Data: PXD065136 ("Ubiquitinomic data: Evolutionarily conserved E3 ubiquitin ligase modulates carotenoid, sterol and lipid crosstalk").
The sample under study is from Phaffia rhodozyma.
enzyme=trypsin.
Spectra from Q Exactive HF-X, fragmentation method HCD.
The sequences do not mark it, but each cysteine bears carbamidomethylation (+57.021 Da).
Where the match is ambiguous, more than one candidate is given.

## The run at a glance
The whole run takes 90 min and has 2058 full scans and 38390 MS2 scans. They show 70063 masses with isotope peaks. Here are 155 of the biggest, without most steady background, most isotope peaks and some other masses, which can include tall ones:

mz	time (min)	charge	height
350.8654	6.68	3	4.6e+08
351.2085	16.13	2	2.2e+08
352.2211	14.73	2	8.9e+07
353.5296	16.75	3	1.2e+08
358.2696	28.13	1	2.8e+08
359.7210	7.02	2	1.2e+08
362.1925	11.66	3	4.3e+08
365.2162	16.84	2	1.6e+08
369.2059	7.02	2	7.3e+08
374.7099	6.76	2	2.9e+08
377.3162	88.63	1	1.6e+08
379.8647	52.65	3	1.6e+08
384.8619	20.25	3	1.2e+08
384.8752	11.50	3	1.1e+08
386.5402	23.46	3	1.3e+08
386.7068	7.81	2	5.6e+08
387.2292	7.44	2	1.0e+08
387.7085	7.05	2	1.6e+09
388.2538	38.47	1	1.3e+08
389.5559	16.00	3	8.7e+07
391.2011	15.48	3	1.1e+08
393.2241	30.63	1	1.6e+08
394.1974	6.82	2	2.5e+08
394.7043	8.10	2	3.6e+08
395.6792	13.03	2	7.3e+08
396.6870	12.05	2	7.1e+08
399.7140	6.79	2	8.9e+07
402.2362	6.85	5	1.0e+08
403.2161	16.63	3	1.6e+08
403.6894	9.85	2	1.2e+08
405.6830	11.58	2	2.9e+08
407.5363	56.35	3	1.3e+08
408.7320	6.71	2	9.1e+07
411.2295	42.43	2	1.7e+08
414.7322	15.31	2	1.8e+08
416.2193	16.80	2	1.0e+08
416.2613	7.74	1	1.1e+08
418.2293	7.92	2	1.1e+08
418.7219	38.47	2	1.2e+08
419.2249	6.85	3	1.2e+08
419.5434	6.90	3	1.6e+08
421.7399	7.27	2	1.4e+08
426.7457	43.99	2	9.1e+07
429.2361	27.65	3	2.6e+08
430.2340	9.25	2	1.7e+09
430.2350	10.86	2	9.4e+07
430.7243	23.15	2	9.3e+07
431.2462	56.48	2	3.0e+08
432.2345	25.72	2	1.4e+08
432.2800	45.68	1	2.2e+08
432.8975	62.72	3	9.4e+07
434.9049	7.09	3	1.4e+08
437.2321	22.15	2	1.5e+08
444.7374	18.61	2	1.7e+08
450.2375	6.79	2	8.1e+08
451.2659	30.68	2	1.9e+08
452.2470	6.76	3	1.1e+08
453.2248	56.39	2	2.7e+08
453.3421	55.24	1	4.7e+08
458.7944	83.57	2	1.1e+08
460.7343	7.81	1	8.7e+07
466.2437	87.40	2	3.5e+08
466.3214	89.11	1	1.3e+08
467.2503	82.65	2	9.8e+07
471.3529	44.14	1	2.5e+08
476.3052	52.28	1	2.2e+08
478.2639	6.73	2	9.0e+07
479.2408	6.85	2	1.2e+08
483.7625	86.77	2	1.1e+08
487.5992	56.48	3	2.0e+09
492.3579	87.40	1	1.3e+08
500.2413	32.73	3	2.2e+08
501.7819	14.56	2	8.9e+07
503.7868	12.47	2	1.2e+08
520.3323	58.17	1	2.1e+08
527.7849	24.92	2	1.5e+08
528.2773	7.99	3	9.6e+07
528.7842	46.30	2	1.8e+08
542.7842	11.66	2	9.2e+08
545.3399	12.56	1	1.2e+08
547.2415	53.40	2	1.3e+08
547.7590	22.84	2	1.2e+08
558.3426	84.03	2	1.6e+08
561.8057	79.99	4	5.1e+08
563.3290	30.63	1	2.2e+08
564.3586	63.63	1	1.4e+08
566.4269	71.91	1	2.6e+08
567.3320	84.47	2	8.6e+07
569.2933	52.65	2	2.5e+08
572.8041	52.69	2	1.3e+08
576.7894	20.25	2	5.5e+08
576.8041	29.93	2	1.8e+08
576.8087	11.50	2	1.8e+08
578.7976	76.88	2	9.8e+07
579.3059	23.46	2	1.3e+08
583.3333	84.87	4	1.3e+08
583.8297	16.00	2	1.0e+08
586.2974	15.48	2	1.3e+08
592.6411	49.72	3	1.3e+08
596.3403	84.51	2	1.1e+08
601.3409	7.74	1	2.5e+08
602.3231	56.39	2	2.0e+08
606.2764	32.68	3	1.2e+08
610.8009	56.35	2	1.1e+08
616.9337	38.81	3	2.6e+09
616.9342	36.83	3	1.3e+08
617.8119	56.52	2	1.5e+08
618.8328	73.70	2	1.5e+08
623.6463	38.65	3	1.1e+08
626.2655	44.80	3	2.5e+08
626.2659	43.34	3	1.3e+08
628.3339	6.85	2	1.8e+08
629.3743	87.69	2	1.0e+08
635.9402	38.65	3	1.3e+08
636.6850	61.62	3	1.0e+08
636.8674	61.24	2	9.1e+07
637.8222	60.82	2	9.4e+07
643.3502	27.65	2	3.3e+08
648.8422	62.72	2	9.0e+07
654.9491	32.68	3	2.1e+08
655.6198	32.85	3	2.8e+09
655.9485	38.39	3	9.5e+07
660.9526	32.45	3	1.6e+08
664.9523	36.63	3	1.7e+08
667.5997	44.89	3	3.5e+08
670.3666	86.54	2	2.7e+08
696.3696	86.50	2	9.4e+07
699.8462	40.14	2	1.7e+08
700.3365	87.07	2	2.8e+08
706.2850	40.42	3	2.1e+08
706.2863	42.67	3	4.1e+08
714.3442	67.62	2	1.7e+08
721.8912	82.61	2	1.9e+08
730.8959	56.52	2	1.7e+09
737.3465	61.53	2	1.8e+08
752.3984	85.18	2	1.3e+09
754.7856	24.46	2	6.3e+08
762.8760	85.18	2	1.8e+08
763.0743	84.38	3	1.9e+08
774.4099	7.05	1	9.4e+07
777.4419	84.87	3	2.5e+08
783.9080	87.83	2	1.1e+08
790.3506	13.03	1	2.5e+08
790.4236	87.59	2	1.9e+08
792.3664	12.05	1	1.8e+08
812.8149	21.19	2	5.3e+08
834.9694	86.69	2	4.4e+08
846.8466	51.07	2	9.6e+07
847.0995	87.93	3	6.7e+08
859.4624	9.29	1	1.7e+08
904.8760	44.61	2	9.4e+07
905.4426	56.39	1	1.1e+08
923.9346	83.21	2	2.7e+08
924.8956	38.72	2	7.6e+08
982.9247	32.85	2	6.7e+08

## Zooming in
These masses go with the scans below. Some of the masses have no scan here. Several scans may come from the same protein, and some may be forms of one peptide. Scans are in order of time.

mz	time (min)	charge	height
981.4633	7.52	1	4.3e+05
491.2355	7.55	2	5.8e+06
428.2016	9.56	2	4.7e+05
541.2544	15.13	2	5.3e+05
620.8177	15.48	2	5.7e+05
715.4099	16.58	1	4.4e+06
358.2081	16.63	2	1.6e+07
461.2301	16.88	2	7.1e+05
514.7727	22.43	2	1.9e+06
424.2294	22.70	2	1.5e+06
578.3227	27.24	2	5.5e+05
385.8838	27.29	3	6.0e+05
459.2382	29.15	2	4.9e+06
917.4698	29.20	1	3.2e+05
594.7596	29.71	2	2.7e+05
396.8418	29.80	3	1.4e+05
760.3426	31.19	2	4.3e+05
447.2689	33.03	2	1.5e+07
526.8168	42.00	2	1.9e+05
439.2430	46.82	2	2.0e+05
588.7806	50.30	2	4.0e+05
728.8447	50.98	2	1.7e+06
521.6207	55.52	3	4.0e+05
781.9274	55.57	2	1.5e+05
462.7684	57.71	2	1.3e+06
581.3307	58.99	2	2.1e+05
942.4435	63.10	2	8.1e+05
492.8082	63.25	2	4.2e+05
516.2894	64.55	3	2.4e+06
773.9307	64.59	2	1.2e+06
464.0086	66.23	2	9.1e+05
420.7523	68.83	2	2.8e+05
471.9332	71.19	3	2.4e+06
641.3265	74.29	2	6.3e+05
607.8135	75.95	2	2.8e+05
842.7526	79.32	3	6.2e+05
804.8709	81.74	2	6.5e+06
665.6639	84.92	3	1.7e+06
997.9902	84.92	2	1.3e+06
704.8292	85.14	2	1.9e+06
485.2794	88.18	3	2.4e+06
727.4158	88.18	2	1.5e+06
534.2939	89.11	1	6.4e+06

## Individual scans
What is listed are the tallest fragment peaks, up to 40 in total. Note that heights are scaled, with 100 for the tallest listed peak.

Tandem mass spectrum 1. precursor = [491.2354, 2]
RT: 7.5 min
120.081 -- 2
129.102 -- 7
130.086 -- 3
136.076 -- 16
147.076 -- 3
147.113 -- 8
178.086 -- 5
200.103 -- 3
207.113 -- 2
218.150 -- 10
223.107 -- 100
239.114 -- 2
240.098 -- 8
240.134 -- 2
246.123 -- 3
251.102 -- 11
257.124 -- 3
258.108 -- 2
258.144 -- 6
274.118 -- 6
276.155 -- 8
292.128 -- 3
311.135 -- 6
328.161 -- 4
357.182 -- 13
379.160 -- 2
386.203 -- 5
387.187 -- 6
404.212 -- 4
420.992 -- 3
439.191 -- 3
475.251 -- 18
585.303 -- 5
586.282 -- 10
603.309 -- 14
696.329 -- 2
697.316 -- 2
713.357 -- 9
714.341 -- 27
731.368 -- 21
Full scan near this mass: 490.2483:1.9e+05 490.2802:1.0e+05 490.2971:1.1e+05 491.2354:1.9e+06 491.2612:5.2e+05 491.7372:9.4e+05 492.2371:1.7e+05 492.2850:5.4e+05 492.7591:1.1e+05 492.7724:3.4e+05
Likeliest peptide: SYQQAQEK (confident)
Interpreted peaks: 129.102: y_1-H2O; 130.086: y_1-NH3; 136.076: imm Y; 147.113: y_1; 200.103: internal-QA; 223.107: a_2; 240.098: internal-QE-H2O; 251.102: b_2; 257.124: internal-QQ; 258.108: internal-QE; 258.144: y_2-H2O; 276.155: y_2; 292.128: internal-YQ; 328.161: internal-QQA; 357.182: y_6-H2O++; 379.160: b_3; 386.203: y_3-H2O; 387.187: y_3-NH3; 404.212: y_3; 475.251: y_4; 585.303: y_5-H2O; 586.282: y_5-NH3; 603.309: y_5; 713.357: y_6-H2O; 714.341: y_6-NH3; 731.368: y_6

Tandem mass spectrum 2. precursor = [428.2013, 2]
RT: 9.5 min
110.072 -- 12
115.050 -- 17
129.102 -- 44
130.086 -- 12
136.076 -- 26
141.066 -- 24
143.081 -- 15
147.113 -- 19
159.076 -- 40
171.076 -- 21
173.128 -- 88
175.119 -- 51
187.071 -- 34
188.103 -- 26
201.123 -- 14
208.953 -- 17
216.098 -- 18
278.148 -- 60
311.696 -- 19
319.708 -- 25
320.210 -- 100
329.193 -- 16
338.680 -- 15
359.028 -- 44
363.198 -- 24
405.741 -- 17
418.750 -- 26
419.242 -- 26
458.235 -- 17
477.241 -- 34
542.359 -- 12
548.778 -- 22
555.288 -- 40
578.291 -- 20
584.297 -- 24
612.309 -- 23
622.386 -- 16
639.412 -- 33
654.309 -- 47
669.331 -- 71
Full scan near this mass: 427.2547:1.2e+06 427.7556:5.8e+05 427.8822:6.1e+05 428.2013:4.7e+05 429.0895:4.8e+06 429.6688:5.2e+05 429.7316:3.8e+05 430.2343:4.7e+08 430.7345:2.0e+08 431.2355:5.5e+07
Likeliest peptide: GGYTNSTR (fairly confident)
Interpreted peaks: 115.050: b_2; 136.076: imm Y; 175.119: y_1; 363.198: y_3; 477.241: y_4; 578.291: y_5

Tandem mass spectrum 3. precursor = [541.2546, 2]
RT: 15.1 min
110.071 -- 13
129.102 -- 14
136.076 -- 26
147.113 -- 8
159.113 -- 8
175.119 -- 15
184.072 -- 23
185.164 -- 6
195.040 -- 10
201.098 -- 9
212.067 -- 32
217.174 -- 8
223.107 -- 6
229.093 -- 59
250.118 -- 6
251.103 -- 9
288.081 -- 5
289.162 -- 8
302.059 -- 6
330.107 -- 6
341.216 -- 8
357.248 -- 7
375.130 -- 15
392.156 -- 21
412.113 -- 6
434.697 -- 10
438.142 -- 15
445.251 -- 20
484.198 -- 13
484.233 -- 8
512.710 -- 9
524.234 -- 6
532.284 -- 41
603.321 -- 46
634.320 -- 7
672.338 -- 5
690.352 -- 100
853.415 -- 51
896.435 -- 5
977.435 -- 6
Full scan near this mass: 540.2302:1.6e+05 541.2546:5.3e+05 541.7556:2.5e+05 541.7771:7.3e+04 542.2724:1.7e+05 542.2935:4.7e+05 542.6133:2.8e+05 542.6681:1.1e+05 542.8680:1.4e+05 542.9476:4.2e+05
Likeliest peptide: NNYSASGVNR (confident)
Interpreted peaks: 136.076: imm Y; 175.119: y_1; 201.098: a_2; 212.067: b_2-NH3; 223.107: internal-YS-CO; 229.093: b_2; 251.103: internal-YS; 289.162: y_2; 375.130: b_3-NH3; 392.156: b_3; 445.251: y_4; 484.233: y_9++; 532.284: y_5; 603.321: y_6; 672.338: y_7-H2O; 690.352: y_7; 853.415: y_8

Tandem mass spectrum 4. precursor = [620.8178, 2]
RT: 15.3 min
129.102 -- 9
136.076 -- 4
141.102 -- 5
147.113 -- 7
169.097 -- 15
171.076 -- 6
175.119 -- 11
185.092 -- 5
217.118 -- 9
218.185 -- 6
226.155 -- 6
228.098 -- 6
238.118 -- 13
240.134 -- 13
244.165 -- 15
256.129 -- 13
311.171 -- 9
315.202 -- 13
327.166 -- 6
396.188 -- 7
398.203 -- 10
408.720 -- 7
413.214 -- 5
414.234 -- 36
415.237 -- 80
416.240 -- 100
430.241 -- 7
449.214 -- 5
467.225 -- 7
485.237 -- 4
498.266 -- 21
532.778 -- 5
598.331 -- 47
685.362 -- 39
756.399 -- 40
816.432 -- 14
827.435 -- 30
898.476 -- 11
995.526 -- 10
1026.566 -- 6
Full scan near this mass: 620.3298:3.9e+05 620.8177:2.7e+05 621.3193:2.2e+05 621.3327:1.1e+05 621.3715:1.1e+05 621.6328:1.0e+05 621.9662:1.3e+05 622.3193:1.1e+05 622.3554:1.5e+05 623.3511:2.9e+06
Likeliest peptide: ASSPAAASPAPASR (confident)
Interpreted peaks: 175.119: y_1; 228.098: b_3-H2O; 238.118: internal-SPA-H2O; 240.134: internal-PAA; 256.129: internal-SPA; 311.171: internal-PAAA; 327.166: internal-SPAA; 396.188: b_5-H2O; 398.203: internal-PAAAS; 413.214: y_4-NH3; 430.241: y_4; 467.225: b_6-H2O; 485.237: b_6; 498.266: y_11++; 532.778: y_12-H2O++; 598.331: y_6; 685.362: y_7; 756.399: y_8; 827.435: y_9; 898.476: y_10; 995.526: y_11

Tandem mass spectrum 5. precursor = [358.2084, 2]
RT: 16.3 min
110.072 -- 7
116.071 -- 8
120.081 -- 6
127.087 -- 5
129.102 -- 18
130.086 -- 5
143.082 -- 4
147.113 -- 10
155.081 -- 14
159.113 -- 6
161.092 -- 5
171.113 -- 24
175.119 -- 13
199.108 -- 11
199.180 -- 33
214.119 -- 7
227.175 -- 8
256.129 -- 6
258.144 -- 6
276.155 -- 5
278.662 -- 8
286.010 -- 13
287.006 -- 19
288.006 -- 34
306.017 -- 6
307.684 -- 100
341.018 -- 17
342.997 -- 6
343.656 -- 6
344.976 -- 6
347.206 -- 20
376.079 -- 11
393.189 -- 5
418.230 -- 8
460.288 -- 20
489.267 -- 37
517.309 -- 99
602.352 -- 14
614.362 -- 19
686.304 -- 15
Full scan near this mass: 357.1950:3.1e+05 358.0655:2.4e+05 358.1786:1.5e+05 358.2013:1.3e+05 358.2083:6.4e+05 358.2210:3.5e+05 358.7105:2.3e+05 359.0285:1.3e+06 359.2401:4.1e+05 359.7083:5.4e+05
Likeliest peptide: TPGLATR (confident)
Interpreted peaks: 127.087: internal-PG-CO; 155.081: internal-PG; 171.113: a_2; 175.119: y_1; 199.108: b_2; 256.129: b_3; 307.684: y_6++; 347.206: y_3; 460.288: y_4; 517.309: y_5; 614.362: y_6

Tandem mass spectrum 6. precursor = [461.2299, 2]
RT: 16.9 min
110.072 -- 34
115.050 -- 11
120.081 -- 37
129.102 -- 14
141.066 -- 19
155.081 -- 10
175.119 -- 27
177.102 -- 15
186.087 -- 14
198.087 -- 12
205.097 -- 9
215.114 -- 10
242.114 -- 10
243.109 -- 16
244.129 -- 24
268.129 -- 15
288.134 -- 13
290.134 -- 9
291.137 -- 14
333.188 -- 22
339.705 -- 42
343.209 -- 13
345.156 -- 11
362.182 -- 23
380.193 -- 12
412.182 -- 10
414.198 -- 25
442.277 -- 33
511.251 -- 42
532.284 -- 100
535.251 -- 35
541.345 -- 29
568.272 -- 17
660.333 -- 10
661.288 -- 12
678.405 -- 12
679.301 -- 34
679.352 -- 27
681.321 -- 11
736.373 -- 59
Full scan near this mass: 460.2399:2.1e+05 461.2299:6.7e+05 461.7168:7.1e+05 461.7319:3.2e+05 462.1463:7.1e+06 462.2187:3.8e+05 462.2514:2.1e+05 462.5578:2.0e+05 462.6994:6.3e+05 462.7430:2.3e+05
Likeliest peptide: GGAGFAQASR (confident)
Interpreted peaks: 115.050: b_2; 120.081: imm F; 175.119: y_1; 186.087: b_3; 215.114: a_4; 243.109: b_4; 333.188: y_3; 532.284: y_5; 679.352: y_6; 736.373: y_7
Looks chimeric with: IEHVVPAR (2+, m/z 460.77): 343.209: y_3; 380.193: b_3; 442.277: y_4; 541.345: y_5; 678.405: y_6

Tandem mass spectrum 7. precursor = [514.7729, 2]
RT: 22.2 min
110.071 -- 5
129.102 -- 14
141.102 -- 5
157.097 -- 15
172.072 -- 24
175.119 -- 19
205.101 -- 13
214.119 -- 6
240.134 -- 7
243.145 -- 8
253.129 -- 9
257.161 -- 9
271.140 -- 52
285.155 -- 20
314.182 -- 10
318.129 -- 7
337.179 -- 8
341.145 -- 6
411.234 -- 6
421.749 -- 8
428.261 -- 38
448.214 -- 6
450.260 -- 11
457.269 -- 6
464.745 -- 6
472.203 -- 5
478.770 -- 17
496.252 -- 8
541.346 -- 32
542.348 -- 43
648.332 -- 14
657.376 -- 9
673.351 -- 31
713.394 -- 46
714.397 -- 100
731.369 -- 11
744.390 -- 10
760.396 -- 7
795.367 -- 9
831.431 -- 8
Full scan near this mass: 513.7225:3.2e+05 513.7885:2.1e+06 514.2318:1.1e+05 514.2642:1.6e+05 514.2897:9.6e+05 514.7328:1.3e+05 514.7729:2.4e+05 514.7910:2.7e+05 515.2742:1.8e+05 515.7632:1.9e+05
Likeliest peptide: GNLAPDGAVSK (fairly confident)
Interpreted peaks: 129.102: y_1-H2O; 172.072: b_2; 257.161: a_3; 285.155: b_3; 337.179: y_7++; 673.351: y_7; 744.390: y_8

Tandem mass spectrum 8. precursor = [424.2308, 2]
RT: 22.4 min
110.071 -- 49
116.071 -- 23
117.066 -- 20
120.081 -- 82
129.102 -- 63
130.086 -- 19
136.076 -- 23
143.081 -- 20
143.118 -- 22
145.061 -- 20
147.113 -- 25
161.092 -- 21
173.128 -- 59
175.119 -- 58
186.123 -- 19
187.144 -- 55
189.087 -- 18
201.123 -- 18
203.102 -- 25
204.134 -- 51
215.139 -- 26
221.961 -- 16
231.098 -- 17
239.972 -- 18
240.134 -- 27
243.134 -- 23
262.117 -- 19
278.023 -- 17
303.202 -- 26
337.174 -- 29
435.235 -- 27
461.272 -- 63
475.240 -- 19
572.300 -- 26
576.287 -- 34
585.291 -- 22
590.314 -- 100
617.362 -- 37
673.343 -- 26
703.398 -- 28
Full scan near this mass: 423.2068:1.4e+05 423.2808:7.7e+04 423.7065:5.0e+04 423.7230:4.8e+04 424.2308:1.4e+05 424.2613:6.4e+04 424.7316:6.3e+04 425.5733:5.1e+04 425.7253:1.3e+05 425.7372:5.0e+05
Likeliest peptide: GSIESAVGK (confident)
Interpreted peaks: 117.066: a_2; 129.102: y_1-H2O; 130.086: y_1-NH3; 145.061: b_2; 147.113: y_1; 186.123: y_2-H2O; 204.134: y_2; 240.134: b_3-H2O; 303.202: y_3; 461.272: y_5; 572.300: y_6-H2O; 590.314: y_6; 703.398: y_7

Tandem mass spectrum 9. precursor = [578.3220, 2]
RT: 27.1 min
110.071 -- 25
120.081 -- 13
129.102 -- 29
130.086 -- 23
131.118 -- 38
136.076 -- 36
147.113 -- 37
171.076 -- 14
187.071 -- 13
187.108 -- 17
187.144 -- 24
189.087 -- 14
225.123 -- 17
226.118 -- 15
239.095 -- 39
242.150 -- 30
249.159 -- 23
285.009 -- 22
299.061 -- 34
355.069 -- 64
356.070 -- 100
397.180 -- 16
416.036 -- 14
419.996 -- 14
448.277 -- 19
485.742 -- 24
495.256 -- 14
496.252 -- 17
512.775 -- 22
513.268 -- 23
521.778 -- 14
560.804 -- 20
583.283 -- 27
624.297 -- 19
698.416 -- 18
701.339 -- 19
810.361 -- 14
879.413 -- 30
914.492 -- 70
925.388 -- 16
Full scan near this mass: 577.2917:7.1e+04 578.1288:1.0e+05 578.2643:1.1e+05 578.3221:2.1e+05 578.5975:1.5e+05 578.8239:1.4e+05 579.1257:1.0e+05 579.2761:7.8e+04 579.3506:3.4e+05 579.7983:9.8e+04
Likeliest peptide: LQSEHLSTLK (confident)
Interpreted peaks: 110.071: imm H; 129.102: y_1-H2O; 130.086: y_1-NH3; 147.113: y_1; 225.123: b_2-NH3; 242.150: b_2; 448.277: y_4; 512.775: y_9-H2O++; 513.268: y_9-NH3++; 521.778: y_9++; 698.416: y_6; 879.413: b_8-NH3; 914.492: y_8

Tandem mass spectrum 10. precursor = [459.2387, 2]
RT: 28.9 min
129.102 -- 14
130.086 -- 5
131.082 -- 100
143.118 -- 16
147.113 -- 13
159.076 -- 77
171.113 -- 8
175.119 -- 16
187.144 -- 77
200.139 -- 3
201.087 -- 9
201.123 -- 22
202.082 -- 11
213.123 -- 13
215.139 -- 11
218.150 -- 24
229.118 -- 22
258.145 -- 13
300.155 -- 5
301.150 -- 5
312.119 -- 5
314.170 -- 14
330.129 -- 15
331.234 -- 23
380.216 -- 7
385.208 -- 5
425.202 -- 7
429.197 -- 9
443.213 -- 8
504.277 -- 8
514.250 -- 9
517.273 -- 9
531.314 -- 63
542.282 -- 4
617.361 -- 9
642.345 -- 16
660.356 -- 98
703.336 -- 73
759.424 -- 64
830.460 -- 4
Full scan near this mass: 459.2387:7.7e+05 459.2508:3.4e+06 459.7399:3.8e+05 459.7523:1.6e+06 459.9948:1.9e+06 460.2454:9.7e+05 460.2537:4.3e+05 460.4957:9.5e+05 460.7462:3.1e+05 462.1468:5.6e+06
Likeliest peptide: TLGENLDR (fairly confident)
Interpreted peaks: 175.119: y_1; 187.144: a_2; 215.139: b_2; 300.155: internal-LGE; 517.273: y_4; 703.336: y_6
Looks chimeric with: SAVEAELAK (2+, m/z 459.25): 147.113: y_1; 159.076: b_2; 218.150: y_2; 258.145: b_3; 331.234: y_3; 531.314: y_5; 660.356: y_6; 759.424: y_7; 830.460: y_8

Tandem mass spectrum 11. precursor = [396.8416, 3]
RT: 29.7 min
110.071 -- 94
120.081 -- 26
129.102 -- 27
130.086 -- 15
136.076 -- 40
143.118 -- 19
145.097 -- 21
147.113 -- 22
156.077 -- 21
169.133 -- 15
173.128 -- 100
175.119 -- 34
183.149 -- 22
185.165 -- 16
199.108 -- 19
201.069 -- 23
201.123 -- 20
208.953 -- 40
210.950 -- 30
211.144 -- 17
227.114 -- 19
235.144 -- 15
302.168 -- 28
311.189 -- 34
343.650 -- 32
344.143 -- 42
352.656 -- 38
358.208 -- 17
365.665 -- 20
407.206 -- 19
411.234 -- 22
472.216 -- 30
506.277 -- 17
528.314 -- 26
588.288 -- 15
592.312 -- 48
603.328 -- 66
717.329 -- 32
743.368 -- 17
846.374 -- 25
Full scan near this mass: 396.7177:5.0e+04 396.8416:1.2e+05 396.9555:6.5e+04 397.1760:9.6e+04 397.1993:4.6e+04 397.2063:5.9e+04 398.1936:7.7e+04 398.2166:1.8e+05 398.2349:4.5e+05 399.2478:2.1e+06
Likeliest peptide: MNPEEFHER (confident)
Interpreted peaks: 110.071: imm H; 120.081: imm F; 175.119: y_1; 472.216: y_7++; 588.288: y_4; 717.329: y_5; 846.374: y_6

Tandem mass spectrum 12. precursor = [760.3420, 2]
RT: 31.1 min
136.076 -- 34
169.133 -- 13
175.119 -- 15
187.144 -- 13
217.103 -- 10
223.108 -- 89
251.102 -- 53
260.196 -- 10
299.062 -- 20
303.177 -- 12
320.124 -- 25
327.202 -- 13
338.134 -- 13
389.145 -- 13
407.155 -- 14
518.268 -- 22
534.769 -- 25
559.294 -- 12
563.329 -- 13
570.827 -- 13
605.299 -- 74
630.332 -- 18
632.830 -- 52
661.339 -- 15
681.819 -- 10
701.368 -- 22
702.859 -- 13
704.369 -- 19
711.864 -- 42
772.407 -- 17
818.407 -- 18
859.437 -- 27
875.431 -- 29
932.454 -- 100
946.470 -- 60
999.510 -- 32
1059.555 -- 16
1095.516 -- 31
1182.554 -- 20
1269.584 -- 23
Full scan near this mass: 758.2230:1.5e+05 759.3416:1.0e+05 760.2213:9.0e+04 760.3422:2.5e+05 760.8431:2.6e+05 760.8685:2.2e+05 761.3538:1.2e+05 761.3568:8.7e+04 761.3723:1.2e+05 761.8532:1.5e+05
Likeliest peptide: SYSSYGGNVSGSAGAR (confident)
Interpreted peaks: 136.076: imm Y; 175.119: y_1; 223.108: a_2; 251.102: b_2; 303.177: y_3; 320.124: b_3-H2O; 338.134: b_3; 407.155: b_4-H2O; 518.268: y_6; 605.299: y_7; 704.369: y_8; 818.407: y_9; 875.431: y_10; 932.454: y_11; 1095.516: y_12; 1182.554: y_13; 1269.584: y_14

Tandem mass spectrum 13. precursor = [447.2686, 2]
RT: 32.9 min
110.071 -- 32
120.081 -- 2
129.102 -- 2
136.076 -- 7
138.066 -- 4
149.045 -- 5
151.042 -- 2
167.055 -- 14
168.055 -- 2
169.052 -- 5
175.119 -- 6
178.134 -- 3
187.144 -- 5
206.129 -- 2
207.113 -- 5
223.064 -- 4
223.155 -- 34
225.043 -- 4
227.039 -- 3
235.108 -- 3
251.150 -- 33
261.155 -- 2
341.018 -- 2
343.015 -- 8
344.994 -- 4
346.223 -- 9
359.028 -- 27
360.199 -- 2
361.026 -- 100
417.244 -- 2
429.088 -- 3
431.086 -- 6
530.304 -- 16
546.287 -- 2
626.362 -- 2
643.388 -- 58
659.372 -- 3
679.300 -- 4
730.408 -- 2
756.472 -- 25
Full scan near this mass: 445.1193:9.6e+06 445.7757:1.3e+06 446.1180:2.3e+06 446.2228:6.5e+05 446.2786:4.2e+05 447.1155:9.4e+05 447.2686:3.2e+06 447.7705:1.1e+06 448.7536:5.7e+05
Likeliest peptide: HLLGLGQR (confident)
Interpreted peaks: 110.071: imm H; 175.119: y_1; 223.155: a_2; 251.150: b_2; 346.223: b_3-H2O; 360.199: y_3; 530.304: y_5; 626.362: y_6-NH3; 643.388: y_6; 756.472: y_7

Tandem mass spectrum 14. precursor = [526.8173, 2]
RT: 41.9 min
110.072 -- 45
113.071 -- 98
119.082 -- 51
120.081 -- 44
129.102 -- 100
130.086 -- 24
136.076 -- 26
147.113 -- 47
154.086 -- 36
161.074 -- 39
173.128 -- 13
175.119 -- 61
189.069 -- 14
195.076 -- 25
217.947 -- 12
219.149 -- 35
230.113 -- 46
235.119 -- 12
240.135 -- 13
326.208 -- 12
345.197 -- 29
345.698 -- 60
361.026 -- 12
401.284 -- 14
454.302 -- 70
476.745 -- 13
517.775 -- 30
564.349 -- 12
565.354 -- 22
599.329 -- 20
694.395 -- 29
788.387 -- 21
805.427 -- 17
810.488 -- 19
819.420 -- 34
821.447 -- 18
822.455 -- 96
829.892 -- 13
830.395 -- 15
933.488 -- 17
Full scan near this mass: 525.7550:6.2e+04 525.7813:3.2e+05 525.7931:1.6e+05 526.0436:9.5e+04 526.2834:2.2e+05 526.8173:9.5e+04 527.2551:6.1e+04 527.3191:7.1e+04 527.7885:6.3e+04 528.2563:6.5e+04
Likeliest peptide: KNWVAPPLK (fairly confident)
Interpreted peaks: 129.102: y_1-H2O; 130.086: y_1-NH3; 147.113: y_1; 454.302: y_4; 599.329: b_5; 810.488: y_7

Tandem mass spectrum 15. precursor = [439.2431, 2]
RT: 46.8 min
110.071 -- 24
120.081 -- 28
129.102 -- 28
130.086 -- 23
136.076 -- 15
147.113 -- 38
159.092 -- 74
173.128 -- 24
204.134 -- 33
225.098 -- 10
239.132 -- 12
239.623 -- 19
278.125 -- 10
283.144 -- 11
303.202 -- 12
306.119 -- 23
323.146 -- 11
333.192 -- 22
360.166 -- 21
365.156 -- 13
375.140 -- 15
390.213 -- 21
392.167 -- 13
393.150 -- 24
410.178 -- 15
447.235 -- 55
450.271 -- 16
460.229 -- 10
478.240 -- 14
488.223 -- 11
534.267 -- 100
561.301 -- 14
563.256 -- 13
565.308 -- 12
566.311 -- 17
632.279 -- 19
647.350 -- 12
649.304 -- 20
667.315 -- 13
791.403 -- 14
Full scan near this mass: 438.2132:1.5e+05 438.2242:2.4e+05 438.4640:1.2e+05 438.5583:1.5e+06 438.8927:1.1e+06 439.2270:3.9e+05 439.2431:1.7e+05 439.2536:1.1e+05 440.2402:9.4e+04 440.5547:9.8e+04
Likeliest peptide: EGLQFVGK (fairly confident)
Interpreted peaks: 120.081: imm F; 129.102: y_1-H2O; 130.086: y_1-NH3; 147.113: y_1; 204.134: y_2; 303.202: y_3; 450.271: y_4; 561.301: y_5-NH3
Looks chimeric with: QGHSIGSLSGGWK (3+, m/z 438.56): 323.146: b_3; 333.192: y_2; 390.213: y_3; 410.178: b_4; 447.235: y_4; 534.267: y_5; 647.350: y_6; 667.315: b_7; 791.403: y_8

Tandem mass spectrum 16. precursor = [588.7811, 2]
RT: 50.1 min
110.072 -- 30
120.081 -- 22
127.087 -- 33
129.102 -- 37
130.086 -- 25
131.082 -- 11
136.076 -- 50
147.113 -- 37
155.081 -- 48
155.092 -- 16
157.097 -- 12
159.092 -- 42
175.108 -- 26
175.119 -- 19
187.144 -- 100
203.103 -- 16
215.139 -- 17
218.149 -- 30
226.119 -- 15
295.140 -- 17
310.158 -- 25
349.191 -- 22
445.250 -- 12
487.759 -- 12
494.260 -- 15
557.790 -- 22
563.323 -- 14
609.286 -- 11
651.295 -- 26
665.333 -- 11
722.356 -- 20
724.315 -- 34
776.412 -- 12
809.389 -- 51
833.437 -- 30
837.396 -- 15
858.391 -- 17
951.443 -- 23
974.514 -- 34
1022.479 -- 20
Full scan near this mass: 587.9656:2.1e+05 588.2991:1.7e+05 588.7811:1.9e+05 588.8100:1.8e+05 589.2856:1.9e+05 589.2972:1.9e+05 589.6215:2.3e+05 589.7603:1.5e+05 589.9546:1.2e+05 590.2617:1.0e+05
Likeliest peptide: GPANIDDFAEK (confident)
Interpreted peaks: 120.081: imm F; 127.087: a_2; 129.102: y_1-H2O; 130.086: y_1-NH3; 147.113: y_1; 155.081: b_2; 226.119: b_3; 494.260: y_4; 609.286: y_5; 724.315: y_6; 837.396: y_7; 951.443: y_8; 1022.479: y_9
Looks chimeric with: GIHYIGCGVSGGYQAAR (3+, m/z 589.29): 175.119: y_1; 445.250: y_4; 665.333: y_6; 722.356: y_7; 809.389: y_8; 858.391: b_8

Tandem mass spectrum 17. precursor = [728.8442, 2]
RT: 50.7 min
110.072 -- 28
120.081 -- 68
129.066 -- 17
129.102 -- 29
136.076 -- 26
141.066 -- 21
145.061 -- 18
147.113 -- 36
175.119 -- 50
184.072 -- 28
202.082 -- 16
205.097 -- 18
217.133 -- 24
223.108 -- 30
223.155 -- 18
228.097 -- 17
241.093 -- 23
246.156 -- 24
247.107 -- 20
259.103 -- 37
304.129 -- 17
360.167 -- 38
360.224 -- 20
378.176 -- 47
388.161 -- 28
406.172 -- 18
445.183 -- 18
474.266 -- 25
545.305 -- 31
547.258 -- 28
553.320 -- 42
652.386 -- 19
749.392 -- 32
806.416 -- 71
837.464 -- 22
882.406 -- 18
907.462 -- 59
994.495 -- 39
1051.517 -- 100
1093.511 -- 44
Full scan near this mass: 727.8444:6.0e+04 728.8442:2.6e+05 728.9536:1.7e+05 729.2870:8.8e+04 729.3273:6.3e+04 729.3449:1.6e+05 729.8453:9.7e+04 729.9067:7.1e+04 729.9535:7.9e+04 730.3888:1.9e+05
Likeliest peptide: GSGGFGSTGGFANNVK (confident)
Interpreted peaks: 120.081: imm F; 129.102: y_1-H2O; 145.061: b_2; 147.113: y_1; 184.072: b_3-H2O; 202.082: b_3; 205.097: internal-GF; 241.093: b_4-H2O; 259.103: b_4; 360.224: y_3; 378.176: a_5; 388.161: b_5-H2O; 406.172: b_5; 445.183: b_6-H2O; 474.266: y_4; 545.305: y_5; 749.392: y_7; 806.416: y_8; 907.462: y_9; 994.495: y_10; 1051.517: y_11

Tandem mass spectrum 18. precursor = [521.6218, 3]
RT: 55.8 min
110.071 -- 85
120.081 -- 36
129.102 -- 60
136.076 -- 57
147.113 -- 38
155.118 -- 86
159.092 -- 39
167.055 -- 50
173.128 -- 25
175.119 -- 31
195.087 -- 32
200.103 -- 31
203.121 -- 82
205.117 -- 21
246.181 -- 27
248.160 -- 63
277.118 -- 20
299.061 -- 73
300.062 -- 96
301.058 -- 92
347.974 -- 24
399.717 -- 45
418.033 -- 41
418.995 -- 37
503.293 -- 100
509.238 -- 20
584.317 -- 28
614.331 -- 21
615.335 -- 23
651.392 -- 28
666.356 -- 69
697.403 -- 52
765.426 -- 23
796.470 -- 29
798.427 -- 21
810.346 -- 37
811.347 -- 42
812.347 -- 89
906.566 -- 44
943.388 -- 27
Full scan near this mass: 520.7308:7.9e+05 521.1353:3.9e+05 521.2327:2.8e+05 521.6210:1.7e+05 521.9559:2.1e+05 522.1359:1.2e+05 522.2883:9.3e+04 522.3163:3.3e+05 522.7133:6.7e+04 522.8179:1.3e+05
Likeliest peptide: LNRPGLM[Oxidation]VYGGTIR (fairly confident)
Interpreted peaks: 136.076: imm Y; 175.119: y_1; 399.717: b_7++; 503.293: y_5; 651.392: b_6; 666.356: y_6; 765.426: y_7; 798.427: b_7

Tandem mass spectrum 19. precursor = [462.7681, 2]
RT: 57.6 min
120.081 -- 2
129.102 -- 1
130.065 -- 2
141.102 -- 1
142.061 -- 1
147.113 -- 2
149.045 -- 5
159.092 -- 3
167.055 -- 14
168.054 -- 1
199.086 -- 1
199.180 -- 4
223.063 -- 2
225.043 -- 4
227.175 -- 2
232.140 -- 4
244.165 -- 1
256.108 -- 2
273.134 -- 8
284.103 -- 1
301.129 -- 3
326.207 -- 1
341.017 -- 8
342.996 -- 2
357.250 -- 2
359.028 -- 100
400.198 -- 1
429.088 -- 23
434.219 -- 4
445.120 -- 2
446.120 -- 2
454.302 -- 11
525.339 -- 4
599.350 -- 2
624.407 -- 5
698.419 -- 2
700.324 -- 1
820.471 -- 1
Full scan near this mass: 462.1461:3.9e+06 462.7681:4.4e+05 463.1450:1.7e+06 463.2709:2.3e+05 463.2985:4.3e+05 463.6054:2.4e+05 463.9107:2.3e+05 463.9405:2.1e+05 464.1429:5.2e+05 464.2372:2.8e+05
Likeliest peptide: NWVAPPLK (confident)
Interpreted peaks: 129.102: y_1-H2O; 147.113: y_1; 159.092: imm W; 273.134: a_2; 284.103: b_2-NH3; 301.129: b_2; 357.250: y_3; 400.198: b_3; 454.302: y_4; 525.339: y_5; 624.407: y_6

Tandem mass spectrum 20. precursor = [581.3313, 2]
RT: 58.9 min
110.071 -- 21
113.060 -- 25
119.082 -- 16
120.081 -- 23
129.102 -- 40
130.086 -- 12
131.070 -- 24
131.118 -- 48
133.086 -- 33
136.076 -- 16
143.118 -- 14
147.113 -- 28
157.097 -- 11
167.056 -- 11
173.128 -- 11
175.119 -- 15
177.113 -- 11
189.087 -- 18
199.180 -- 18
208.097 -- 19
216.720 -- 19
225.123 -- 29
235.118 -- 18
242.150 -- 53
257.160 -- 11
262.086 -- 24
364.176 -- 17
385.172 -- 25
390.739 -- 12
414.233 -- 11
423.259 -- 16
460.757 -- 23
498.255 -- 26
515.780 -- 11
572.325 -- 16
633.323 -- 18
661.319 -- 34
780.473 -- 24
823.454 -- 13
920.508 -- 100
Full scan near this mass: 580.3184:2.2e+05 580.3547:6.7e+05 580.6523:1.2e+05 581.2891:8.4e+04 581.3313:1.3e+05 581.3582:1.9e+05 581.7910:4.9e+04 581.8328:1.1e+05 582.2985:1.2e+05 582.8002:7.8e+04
Likeliest peptide: IQPSEAIYLK (leaning)
Interpreted peaks: 129.102: y_1-H2O; 130.086: y_1-NH3; 136.076: imm Y; 147.113: y_1; 225.123: b_2-NH3; 242.150: b_2; 385.172: internal-PSEA; 423.259: y_3; 460.757: y_8++; 498.255: internal-PSEAI; 515.780: y_9-H2O++; 572.325: prec-H2O++; 661.319: internal-PSEAIY; 823.454: y_7; 920.508: y_8

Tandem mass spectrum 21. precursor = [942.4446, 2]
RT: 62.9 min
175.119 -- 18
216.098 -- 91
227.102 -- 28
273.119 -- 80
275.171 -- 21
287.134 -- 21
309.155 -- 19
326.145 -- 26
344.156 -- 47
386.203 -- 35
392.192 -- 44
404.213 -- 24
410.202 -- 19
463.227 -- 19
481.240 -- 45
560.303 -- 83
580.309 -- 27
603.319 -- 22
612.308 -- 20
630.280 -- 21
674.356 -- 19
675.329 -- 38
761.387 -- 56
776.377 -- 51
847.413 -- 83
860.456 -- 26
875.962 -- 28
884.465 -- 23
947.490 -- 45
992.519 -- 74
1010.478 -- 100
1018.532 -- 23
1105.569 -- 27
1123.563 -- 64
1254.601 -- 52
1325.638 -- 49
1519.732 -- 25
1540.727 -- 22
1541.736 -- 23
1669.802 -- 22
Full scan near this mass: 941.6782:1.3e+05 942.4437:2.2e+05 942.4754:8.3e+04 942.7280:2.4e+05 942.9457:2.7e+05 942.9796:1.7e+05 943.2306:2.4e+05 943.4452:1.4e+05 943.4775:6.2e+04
Likeliest peptide: SQGASQAMLYATDGVEQK (confident)
Interpreted peaks: 216.098: b_2; 273.119: b_3; 275.171: y_2; 287.134: internal-ASQ; 326.145: b_4-H2O; 344.156: b_4; 386.203: y_3-H2O; 404.213: y_3; 560.303: y_5; 630.280: b_7; 675.329: y_6; 776.377: y_7; 847.413: y_8; 1010.478: y_9; 1123.563: y_10; 1254.601: y_11; 1325.638: y_12; 1540.727: y_14; 1541.736: y_14 isotope

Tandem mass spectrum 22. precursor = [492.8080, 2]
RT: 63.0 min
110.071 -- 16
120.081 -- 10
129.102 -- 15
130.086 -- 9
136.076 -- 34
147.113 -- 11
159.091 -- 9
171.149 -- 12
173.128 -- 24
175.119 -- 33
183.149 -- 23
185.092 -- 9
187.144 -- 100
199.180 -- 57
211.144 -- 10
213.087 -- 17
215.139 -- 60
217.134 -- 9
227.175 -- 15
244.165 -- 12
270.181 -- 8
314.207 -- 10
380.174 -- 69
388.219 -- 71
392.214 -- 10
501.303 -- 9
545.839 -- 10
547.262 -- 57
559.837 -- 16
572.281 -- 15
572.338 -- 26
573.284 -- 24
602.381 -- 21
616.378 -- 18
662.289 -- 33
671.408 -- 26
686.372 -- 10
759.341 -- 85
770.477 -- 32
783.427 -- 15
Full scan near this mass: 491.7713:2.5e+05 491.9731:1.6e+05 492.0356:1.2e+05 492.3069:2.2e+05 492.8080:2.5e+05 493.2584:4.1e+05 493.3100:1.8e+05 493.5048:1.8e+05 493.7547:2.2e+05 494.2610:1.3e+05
Likeliest peptide: TLVVALPGSK (confident)
Interpreted peaks: 129.102: y_1-H2O; 130.086: y_1-NH3; 147.113: y_1; 187.144: a_2; 215.139: b_2; 270.181: internal-VVA; 314.207: b_3; 388.219: y_4; 501.303: y_5; 572.338: y_6; 671.408: y_7; 770.477: y_8

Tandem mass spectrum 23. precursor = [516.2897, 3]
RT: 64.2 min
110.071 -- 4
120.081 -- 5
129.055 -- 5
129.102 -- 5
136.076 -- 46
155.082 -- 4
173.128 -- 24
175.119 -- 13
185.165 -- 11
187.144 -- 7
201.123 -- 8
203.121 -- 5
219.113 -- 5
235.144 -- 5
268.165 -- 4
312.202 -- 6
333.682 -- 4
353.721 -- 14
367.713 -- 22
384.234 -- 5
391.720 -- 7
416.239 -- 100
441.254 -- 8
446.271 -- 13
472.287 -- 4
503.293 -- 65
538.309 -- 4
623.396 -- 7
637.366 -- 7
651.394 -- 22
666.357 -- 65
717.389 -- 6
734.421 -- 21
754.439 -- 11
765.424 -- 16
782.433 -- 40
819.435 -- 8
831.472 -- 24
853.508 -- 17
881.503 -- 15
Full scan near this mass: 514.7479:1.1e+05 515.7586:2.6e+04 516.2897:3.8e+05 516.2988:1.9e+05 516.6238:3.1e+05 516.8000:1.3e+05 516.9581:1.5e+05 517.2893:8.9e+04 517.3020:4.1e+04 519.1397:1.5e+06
Against scan 18, this peptide measures about 16.00 Da lighter. Shared peaks include scan 18's b_6, y_1, y_5, y_6 and y_7. Moved by the same mass, divided by the ion's charge: that scan's b_7 to 782.433, b_7++ to 391.720.
Likeliest peptide: LNRPGLMVYGGTIR (confident)
Interpreted peaks: 136.076: imm Y; 155.082: internal-PG; 175.119: y_1; 268.165: internal-PGL; 333.682: y_6++; 384.234: b_3; 391.720: b_7++; 441.254: b_8++; 446.271: y_4; 503.293: y_5; 538.309: b_5; 623.396: a_6; 651.394: b_6; 666.357: y_6; 717.389: y_13++; 754.439: a_7; 765.424: y_7; 782.433: b_7; 853.508: a_8; 881.503: b_8

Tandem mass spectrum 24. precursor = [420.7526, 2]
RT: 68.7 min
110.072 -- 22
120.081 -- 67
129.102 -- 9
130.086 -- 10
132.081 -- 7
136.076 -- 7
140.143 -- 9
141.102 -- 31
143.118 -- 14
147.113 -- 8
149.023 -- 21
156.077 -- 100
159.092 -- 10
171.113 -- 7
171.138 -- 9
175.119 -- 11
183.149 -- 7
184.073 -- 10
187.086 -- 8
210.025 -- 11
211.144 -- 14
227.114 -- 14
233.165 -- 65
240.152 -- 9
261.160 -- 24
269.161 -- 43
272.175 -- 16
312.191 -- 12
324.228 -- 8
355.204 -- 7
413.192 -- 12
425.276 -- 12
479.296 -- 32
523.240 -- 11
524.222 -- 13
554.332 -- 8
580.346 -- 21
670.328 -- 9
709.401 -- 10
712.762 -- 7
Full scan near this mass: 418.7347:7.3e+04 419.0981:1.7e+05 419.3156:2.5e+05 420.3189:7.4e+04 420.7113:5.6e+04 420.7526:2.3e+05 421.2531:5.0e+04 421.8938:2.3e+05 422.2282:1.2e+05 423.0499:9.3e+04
Likeliest peptide: IFTPILH (fairly confident)
Interpreted peaks: 110.072: imm H; 120.081: imm F; 156.077: y_1; 183.149: internal-PI-CO; 211.144: internal-PI; 233.165: a_2; 240.152: y_4++; 261.160: b_2; 269.161: y_2; 312.191: internal-TPI; 324.228: internal-PIL; 355.204: y_6-H2O++; 425.276: internal-TPIL; 479.296: y_4; 554.332: b_5-H2O; 580.346: y_5; 709.401: y_6-H2O

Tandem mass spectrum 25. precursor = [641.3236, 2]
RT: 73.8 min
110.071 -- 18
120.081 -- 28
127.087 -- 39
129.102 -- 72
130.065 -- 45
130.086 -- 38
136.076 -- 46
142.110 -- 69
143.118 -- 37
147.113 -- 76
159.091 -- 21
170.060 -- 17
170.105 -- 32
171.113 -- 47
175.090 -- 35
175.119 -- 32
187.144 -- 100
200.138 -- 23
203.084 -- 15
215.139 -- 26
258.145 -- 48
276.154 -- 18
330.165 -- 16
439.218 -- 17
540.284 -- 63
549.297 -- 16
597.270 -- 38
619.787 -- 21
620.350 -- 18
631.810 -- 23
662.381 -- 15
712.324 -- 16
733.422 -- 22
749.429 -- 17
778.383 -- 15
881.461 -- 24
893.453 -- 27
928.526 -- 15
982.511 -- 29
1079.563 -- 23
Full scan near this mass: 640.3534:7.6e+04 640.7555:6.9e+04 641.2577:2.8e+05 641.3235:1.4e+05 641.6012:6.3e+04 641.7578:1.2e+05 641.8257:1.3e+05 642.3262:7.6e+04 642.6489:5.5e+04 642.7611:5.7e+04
Likeliest peptide: AMPTELDLTYK (fairly confident)
Interpreted peaks: 129.102: y_1-H2O; 130.086: y_1-NH3; 136.076: imm Y; 147.113: y_1; 175.090: a_2; 203.084: b_2; 330.165: internal-DLT; 540.284: y_9++; 881.461: y_7; 982.511: y_8; 1079.563: y_9

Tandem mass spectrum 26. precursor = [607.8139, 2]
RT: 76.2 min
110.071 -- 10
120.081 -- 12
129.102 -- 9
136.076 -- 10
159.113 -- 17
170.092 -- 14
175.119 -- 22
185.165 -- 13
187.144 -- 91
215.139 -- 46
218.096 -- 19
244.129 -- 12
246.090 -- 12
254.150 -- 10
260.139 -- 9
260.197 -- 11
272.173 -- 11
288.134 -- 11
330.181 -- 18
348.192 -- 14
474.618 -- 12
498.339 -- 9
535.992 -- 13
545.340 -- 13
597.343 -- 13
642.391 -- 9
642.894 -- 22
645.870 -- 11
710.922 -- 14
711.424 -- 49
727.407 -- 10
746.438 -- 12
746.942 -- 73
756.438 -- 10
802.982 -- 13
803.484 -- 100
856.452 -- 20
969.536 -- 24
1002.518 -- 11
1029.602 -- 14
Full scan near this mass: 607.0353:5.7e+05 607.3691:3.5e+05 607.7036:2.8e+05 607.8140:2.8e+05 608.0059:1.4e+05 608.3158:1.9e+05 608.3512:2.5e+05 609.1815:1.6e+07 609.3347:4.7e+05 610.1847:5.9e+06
Likeliest peptide: NMLENDILPR (confident)
Interpreted peaks: 175.119: y_1; 218.096: a_2; 246.090: b_2; 272.173: y_2; 498.339: y_4; 727.407: y_6; 856.452: y_7; 969.536: y_8

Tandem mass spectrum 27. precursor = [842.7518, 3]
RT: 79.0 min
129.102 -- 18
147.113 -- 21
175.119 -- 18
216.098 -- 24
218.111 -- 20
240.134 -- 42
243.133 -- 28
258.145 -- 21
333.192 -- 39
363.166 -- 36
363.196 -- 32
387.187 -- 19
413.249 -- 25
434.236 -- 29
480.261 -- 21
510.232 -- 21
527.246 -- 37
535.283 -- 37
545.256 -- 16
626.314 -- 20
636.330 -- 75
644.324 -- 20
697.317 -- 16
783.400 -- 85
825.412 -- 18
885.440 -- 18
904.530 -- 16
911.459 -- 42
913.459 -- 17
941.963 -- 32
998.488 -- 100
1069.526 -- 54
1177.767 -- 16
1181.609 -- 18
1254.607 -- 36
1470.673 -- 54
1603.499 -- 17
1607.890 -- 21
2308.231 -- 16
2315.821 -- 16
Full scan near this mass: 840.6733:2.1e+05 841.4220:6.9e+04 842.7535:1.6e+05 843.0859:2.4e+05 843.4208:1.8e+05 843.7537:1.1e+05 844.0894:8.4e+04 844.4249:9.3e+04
Likeliest peptide: GSIESAVGK[GG]ISEGQASQFTTATSR (confident)
Interpreted peaks: 175.119: y_1; 216.098: internal-SQ; 240.134: b_3-H2O; 243.133: internal-IE; 258.145: b_3; 363.166: internal-SQF; 363.196: y_3; 387.187: b_4; 413.249: internal-GK[GG]I; 434.236: y_4; 527.246: b_6-H2O; 535.283: y_5; 545.256: b_6; 626.314: b_7-H2O; 636.330: y_6; 644.324: b_7; 783.400: y_7; 911.459: y_8; 913.459: y_16++; 941.963: y_17++; 998.488: y_9; 1069.526: y_10; 1254.607: y_12; 1470.673: y_14

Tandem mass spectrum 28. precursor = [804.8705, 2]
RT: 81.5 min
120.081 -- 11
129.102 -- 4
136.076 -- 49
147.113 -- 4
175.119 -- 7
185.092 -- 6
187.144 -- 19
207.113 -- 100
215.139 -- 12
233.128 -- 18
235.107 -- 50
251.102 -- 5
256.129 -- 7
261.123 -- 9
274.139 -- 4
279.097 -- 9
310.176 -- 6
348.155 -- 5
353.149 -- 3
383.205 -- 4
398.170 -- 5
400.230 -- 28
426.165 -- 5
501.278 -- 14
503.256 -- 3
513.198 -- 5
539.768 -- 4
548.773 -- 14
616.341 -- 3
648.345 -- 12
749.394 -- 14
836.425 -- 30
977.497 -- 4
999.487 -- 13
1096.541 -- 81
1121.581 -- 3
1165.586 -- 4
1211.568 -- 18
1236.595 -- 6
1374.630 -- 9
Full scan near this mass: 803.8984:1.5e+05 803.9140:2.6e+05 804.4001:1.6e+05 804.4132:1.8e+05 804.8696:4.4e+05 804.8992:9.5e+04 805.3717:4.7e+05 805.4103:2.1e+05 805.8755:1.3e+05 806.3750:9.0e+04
Likeliest peptide: SFYDPYSTFTPQR (confident)
Interpreted peaks: 120.081: imm F; 136.076: imm Y; 175.119: y_1; 207.113: a_2; 233.128: internal-PY-CO; 235.107: b_2; 251.102: internal-YS; 261.123: internal-PY; 279.097: internal-YD; 348.155: internal-PYS; 383.205: y_3-NH3; 398.170: b_3; 400.230: y_3; 426.165: internal-FYD; 501.278: y_4; 513.198: b_4; 539.768: y_9-H2O++; 548.773: y_9++; 648.345: y_5; 749.394: y_6; 836.425: y_7; 999.487: y_8; 1096.541: y_9; 1211.568: y_10; 1374.630: y_11

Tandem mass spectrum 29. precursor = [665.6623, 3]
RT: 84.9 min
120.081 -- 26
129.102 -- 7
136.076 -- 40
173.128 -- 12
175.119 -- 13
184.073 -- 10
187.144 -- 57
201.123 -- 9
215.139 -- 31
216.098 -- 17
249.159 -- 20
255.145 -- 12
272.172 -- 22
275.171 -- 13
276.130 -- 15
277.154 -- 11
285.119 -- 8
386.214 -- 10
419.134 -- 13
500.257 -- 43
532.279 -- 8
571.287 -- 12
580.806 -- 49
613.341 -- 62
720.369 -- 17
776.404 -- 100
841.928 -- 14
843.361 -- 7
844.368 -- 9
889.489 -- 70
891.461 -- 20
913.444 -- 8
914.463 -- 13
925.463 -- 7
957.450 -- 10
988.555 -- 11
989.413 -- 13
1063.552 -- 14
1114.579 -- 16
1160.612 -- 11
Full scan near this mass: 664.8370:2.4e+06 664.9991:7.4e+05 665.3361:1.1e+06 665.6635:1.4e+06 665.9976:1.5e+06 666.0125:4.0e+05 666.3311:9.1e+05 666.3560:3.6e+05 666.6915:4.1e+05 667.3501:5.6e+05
Likeliest peptide: GSNCPTFAATVLYINNPR (confident)
Interpreted peaks: 120.081: imm F; 136.076: imm Y; 173.128: internal-TV-CO; 175.119: y_1; 201.123: internal-TV; 249.159: internal-LY-CO; 255.145: y_2-NH3; 272.172: y_2; 277.154: internal-LY; 386.214: y_3; 419.134: b_4; 500.257: y_4; 613.341: y_5; 776.404: y_6; 889.489: y_7; 988.555: y_8; 989.413: b_10-H2O

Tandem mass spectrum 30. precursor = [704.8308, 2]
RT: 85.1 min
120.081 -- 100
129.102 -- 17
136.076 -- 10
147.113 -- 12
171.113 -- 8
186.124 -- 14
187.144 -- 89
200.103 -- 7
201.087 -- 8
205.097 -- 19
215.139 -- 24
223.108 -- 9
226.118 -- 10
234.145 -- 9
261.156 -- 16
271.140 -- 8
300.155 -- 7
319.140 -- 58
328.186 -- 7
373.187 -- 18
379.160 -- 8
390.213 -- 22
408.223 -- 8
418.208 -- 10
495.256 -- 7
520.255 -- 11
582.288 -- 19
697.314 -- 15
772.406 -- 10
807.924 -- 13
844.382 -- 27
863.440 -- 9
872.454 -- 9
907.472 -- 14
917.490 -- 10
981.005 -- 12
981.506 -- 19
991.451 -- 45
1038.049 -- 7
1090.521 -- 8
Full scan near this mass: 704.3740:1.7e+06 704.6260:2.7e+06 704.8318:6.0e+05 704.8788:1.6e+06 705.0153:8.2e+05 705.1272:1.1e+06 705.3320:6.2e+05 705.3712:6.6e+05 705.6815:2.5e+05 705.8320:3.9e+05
Likeliest peptide: FGNVFFDSSFNK (confident)
Interpreted peaks: 120.081: imm F; 129.102: y_1-H2O; 147.113: y_1; 205.097: b_2; 261.156: y_2; 271.140: internal-GNV; 319.140: b_3; 390.213: y_3-H2O; 408.223: y_3; 418.208: b_4; 495.256: y_4; 582.288: y_5; 697.314: y_6; 844.382: y_7; 991.451: y_8; 1090.521: y_9

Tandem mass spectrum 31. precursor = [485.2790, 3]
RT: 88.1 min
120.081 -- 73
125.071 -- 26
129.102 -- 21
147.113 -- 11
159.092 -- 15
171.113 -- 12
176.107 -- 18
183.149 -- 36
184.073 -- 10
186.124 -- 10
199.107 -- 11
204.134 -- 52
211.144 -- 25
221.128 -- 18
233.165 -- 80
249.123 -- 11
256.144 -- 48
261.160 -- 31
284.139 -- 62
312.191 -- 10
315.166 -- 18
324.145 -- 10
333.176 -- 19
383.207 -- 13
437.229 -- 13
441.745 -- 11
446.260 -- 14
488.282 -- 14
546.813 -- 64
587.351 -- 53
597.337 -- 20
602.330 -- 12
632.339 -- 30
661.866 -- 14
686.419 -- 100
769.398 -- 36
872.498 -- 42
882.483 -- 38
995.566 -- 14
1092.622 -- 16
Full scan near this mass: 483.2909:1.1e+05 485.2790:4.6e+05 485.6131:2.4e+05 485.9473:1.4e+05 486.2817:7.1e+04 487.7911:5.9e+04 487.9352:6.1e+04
Against scan 24, the neutral mass is about 613.32 Da heavier. Recurring here: that scan's b_2. Shifted by that mass, divided by the ion's charge: scan 24's y_1 to 769.398 (y_6 here), y_2 to 882.483 (y_7 here), y_4 to 1092.622 (y_9 here), y_4++ to 546.813 (y_9++ here).
Likeliest peptide: IFTPILHWIEGK (confident)
Interpreted peaks: 120.081: imm F; 129.102: y_1-H2O; 147.113: y_1; 159.092: imm W; 171.113: internal-TP-CO; 183.149: internal-PI-CO; 186.124: y_2-H2O; 199.107: internal-TP; 204.134: y_2; 211.144: internal-PI; 221.128: internal-FT-CO; 233.165: a_2; 249.123: internal-FT; 261.160: b_2; 312.191: internal-TPI; 315.166: y_3-H2O; 324.145: internal-HW; 333.176: y_3; 437.229: internal-LHW; 441.745: y_7++; 446.260: y_4; 546.813: y_9++; 597.337: y_10++; 632.339: y_5; 661.866: y_11-H2O++; 769.398: y_6; 882.483: y_7; 995.566: y_8; 1092.622: y_9

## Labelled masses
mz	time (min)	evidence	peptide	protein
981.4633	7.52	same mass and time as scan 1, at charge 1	SYQQAQEK	RNA polymerase II degradation factor 1 (A0A0F7SML3)
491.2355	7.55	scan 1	SYQQAQEK	RNA polymerase II degradation factor 1 (A0A0F7SML3)
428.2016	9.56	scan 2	GGYTNSTR	RNA polymerase II degradation factor 1 (A0A0F7SML3)
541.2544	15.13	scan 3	NNYSASGVNR	Glucose-6-phosphate 1-dehydrogenase (A0A0F7SRZ7)
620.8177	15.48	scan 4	ASSPAAASPAPASR	RNA polymerase II degradation factor 1 (A0A0F7SML3)
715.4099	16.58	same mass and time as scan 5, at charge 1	TPGLATR	Glucose-6-phosphate 1-dehydrogenase (A0A0F7SRZ7)
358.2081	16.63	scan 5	TPGLATR	Glucose-6-phosphate 1-dehydrogenase (A0A0F7SRZ7)
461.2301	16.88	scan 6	GGAGFAQASR	RNA polymerase II degradation factor 1 (A0A0F7SML3)
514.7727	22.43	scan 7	GNLAPDGAVSK	dihydroxy-acid dehydratase (A0A0F7SPN2)
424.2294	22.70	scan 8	GSIESAVGK	RNA polymerase II degradation factor 1 (A0A0F7SML3)
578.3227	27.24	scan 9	LQSEHLSTLK	RNA polymerase II degradation factor 1 (A0A0F7SML3)
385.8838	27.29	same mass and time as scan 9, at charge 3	LQSEHLSTLK	RNA polymerase II degradation factor 1 (A0A0F7SML3)
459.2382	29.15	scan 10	TLGENLDR	dihydroxy-acid dehydratase (A0A0F7SPN2)
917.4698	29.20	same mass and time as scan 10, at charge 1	TLGENLDR	dihydroxy-acid dehydratase (A0A0F7SPN2)
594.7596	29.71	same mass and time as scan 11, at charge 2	MNPEEFHER	Glucose-6-phosphate 1-dehydrogenase (A0A0F7SRZ7)
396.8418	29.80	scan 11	MNPEEFHER	Glucose-6-phosphate 1-dehydrogenase (A0A0F7SRZ7)
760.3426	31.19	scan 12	SYSSYGGNVSGSAGAR	RNA polymerase II degradation factor 1 (A0A0F7SML3)
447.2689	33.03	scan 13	HLLGLGQR	dihydroxy-acid dehydratase (A0A0F7SPN2)
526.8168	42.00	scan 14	KNWVAPPLK	dihydroxy-acid dehydratase (A0A0F7SPN2)
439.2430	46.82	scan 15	EGLQFVGK	dihydroxy-acid dehydratase (A0A0F7SPN2)
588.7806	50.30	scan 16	GPANIDDFAEK	Glucose-6-phosphate 1-dehydrogenase (A0A0F7SRZ7)
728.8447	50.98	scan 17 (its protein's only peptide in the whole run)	GSGGFGSTGGFANNVK	Deoxyuridine 5'-triphosphate nucleotidohydrolase (A0A0F7SLC9) (rests on one peptide)
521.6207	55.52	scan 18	LNRPGLM[Oxidation]VYGGTIR	dihydroxy-acid dehydratase (A0A0F7SPN2)
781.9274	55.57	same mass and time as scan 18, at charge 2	LNRPGLM[Oxidation]VYGGTIR	dihydroxy-acid dehydratase (A0A0F7SPN2)
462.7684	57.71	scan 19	NWVAPPLK	dihydroxy-acid dehydratase (A0A0F7SPN2)
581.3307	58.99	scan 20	IQPSEAIYLK (uncertain)	Glucose-6-phosphate 1-dehydrogenase (A0A0F7SRZ7), if the peptide is right
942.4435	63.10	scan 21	SQGASQAMLYATDGVEQK	dihydroxy-acid dehydratase (A0A0F7SPN2)
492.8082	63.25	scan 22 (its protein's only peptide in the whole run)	TLVVALPGSK	Molybdopterin biosynthesis protein (A0A0F7SFJ0) (rests on one peptide)
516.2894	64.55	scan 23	LNRPGLMVYGGTIR	dihydroxy-acid dehydratase (A0A0F7SPN2)
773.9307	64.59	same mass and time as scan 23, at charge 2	LNRPGLMVYGGTIR	dihydroxy-acid dehydratase (A0A0F7SPN2)
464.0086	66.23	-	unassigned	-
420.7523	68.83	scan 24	IFTPILH	Glucose-6-phosphate 1-dehydrogenase (A0A0F7SRZ7)
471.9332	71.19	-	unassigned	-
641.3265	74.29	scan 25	AMPTELDLTYK	Glucose-6-phosphate 1-dehydrogenase (A0A0F7SRZ7)
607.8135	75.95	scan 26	NMLENDILPR	dihydroxy-acid dehydratase (A0A0F7SPN2)
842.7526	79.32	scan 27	GSIESAVGK[GG]ISEGQASQFTTATSR	RNA polymerase II degradation factor 1 (A0A0F7SML3)
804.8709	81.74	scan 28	SFYDPYSTFTPQR	RNA polymerase II degradation factor 1 (A0A0F7SML3)
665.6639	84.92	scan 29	GSNCPTFAATVLYINNPR	Glucose-6-phosphate 1-dehydrogenase (A0A0F7SRZ7)
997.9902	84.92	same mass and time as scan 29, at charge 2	GSNCPTFAATVLYINNPR	Glucose-6-phosphate 1-dehydrogenase (A0A0F7SRZ7)
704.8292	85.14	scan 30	FGNVFFDSSFNK	Glucose-6-phosphate 1-dehydrogenase (A0A0F7SRZ7)
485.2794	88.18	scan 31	IFTPILHWIEGK	Glucose-6-phosphate 1-dehydrogenase (A0A0F7SRZ7)
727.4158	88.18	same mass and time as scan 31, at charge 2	IFTPILHWIEGK	Glucose-6-phosphate 1-dehydrogenase (A0A0F7SRZ7)
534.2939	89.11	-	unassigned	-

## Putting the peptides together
- Scans 1, 2, 4, 6, 8, 9, 12, 27 and 28: 9 peptides of RNA polymerase II degradation factor 1 (A0A0F7SML3, Phaffia rhodozyma). These scans cover residues 5-14, 34-57, 108-117, 133-140, 440-453, 708-720, 897-904 and 980-995 of its 1043 residues.
- Scans 3, 5, 11, 16, 24, 25, 29, 30 and 31: 9 peptides of Glucose-6-phosphate 1-dehydrogenase (A0A0F7SRZ7, Phaffia rhodozyma). These scans cover residues 1-9, 92-101, 151-162, 261-278, 337-354, 393-404 and 420-430 of its 439 residues. Scan 20 may belong here too.
- Scans 7, 10, 13, 14, 15, 18, 19, 21, 23 and 26: 9 peptides of dihydroxy-acid dehydratase (A0A0F7SPN2, Phaffia rhodozyma). These scans cover residues 106-123, 146-153, 230-243, 338-347, 445-452, 485-495, 500-507 and 628-636 of its 651 residues.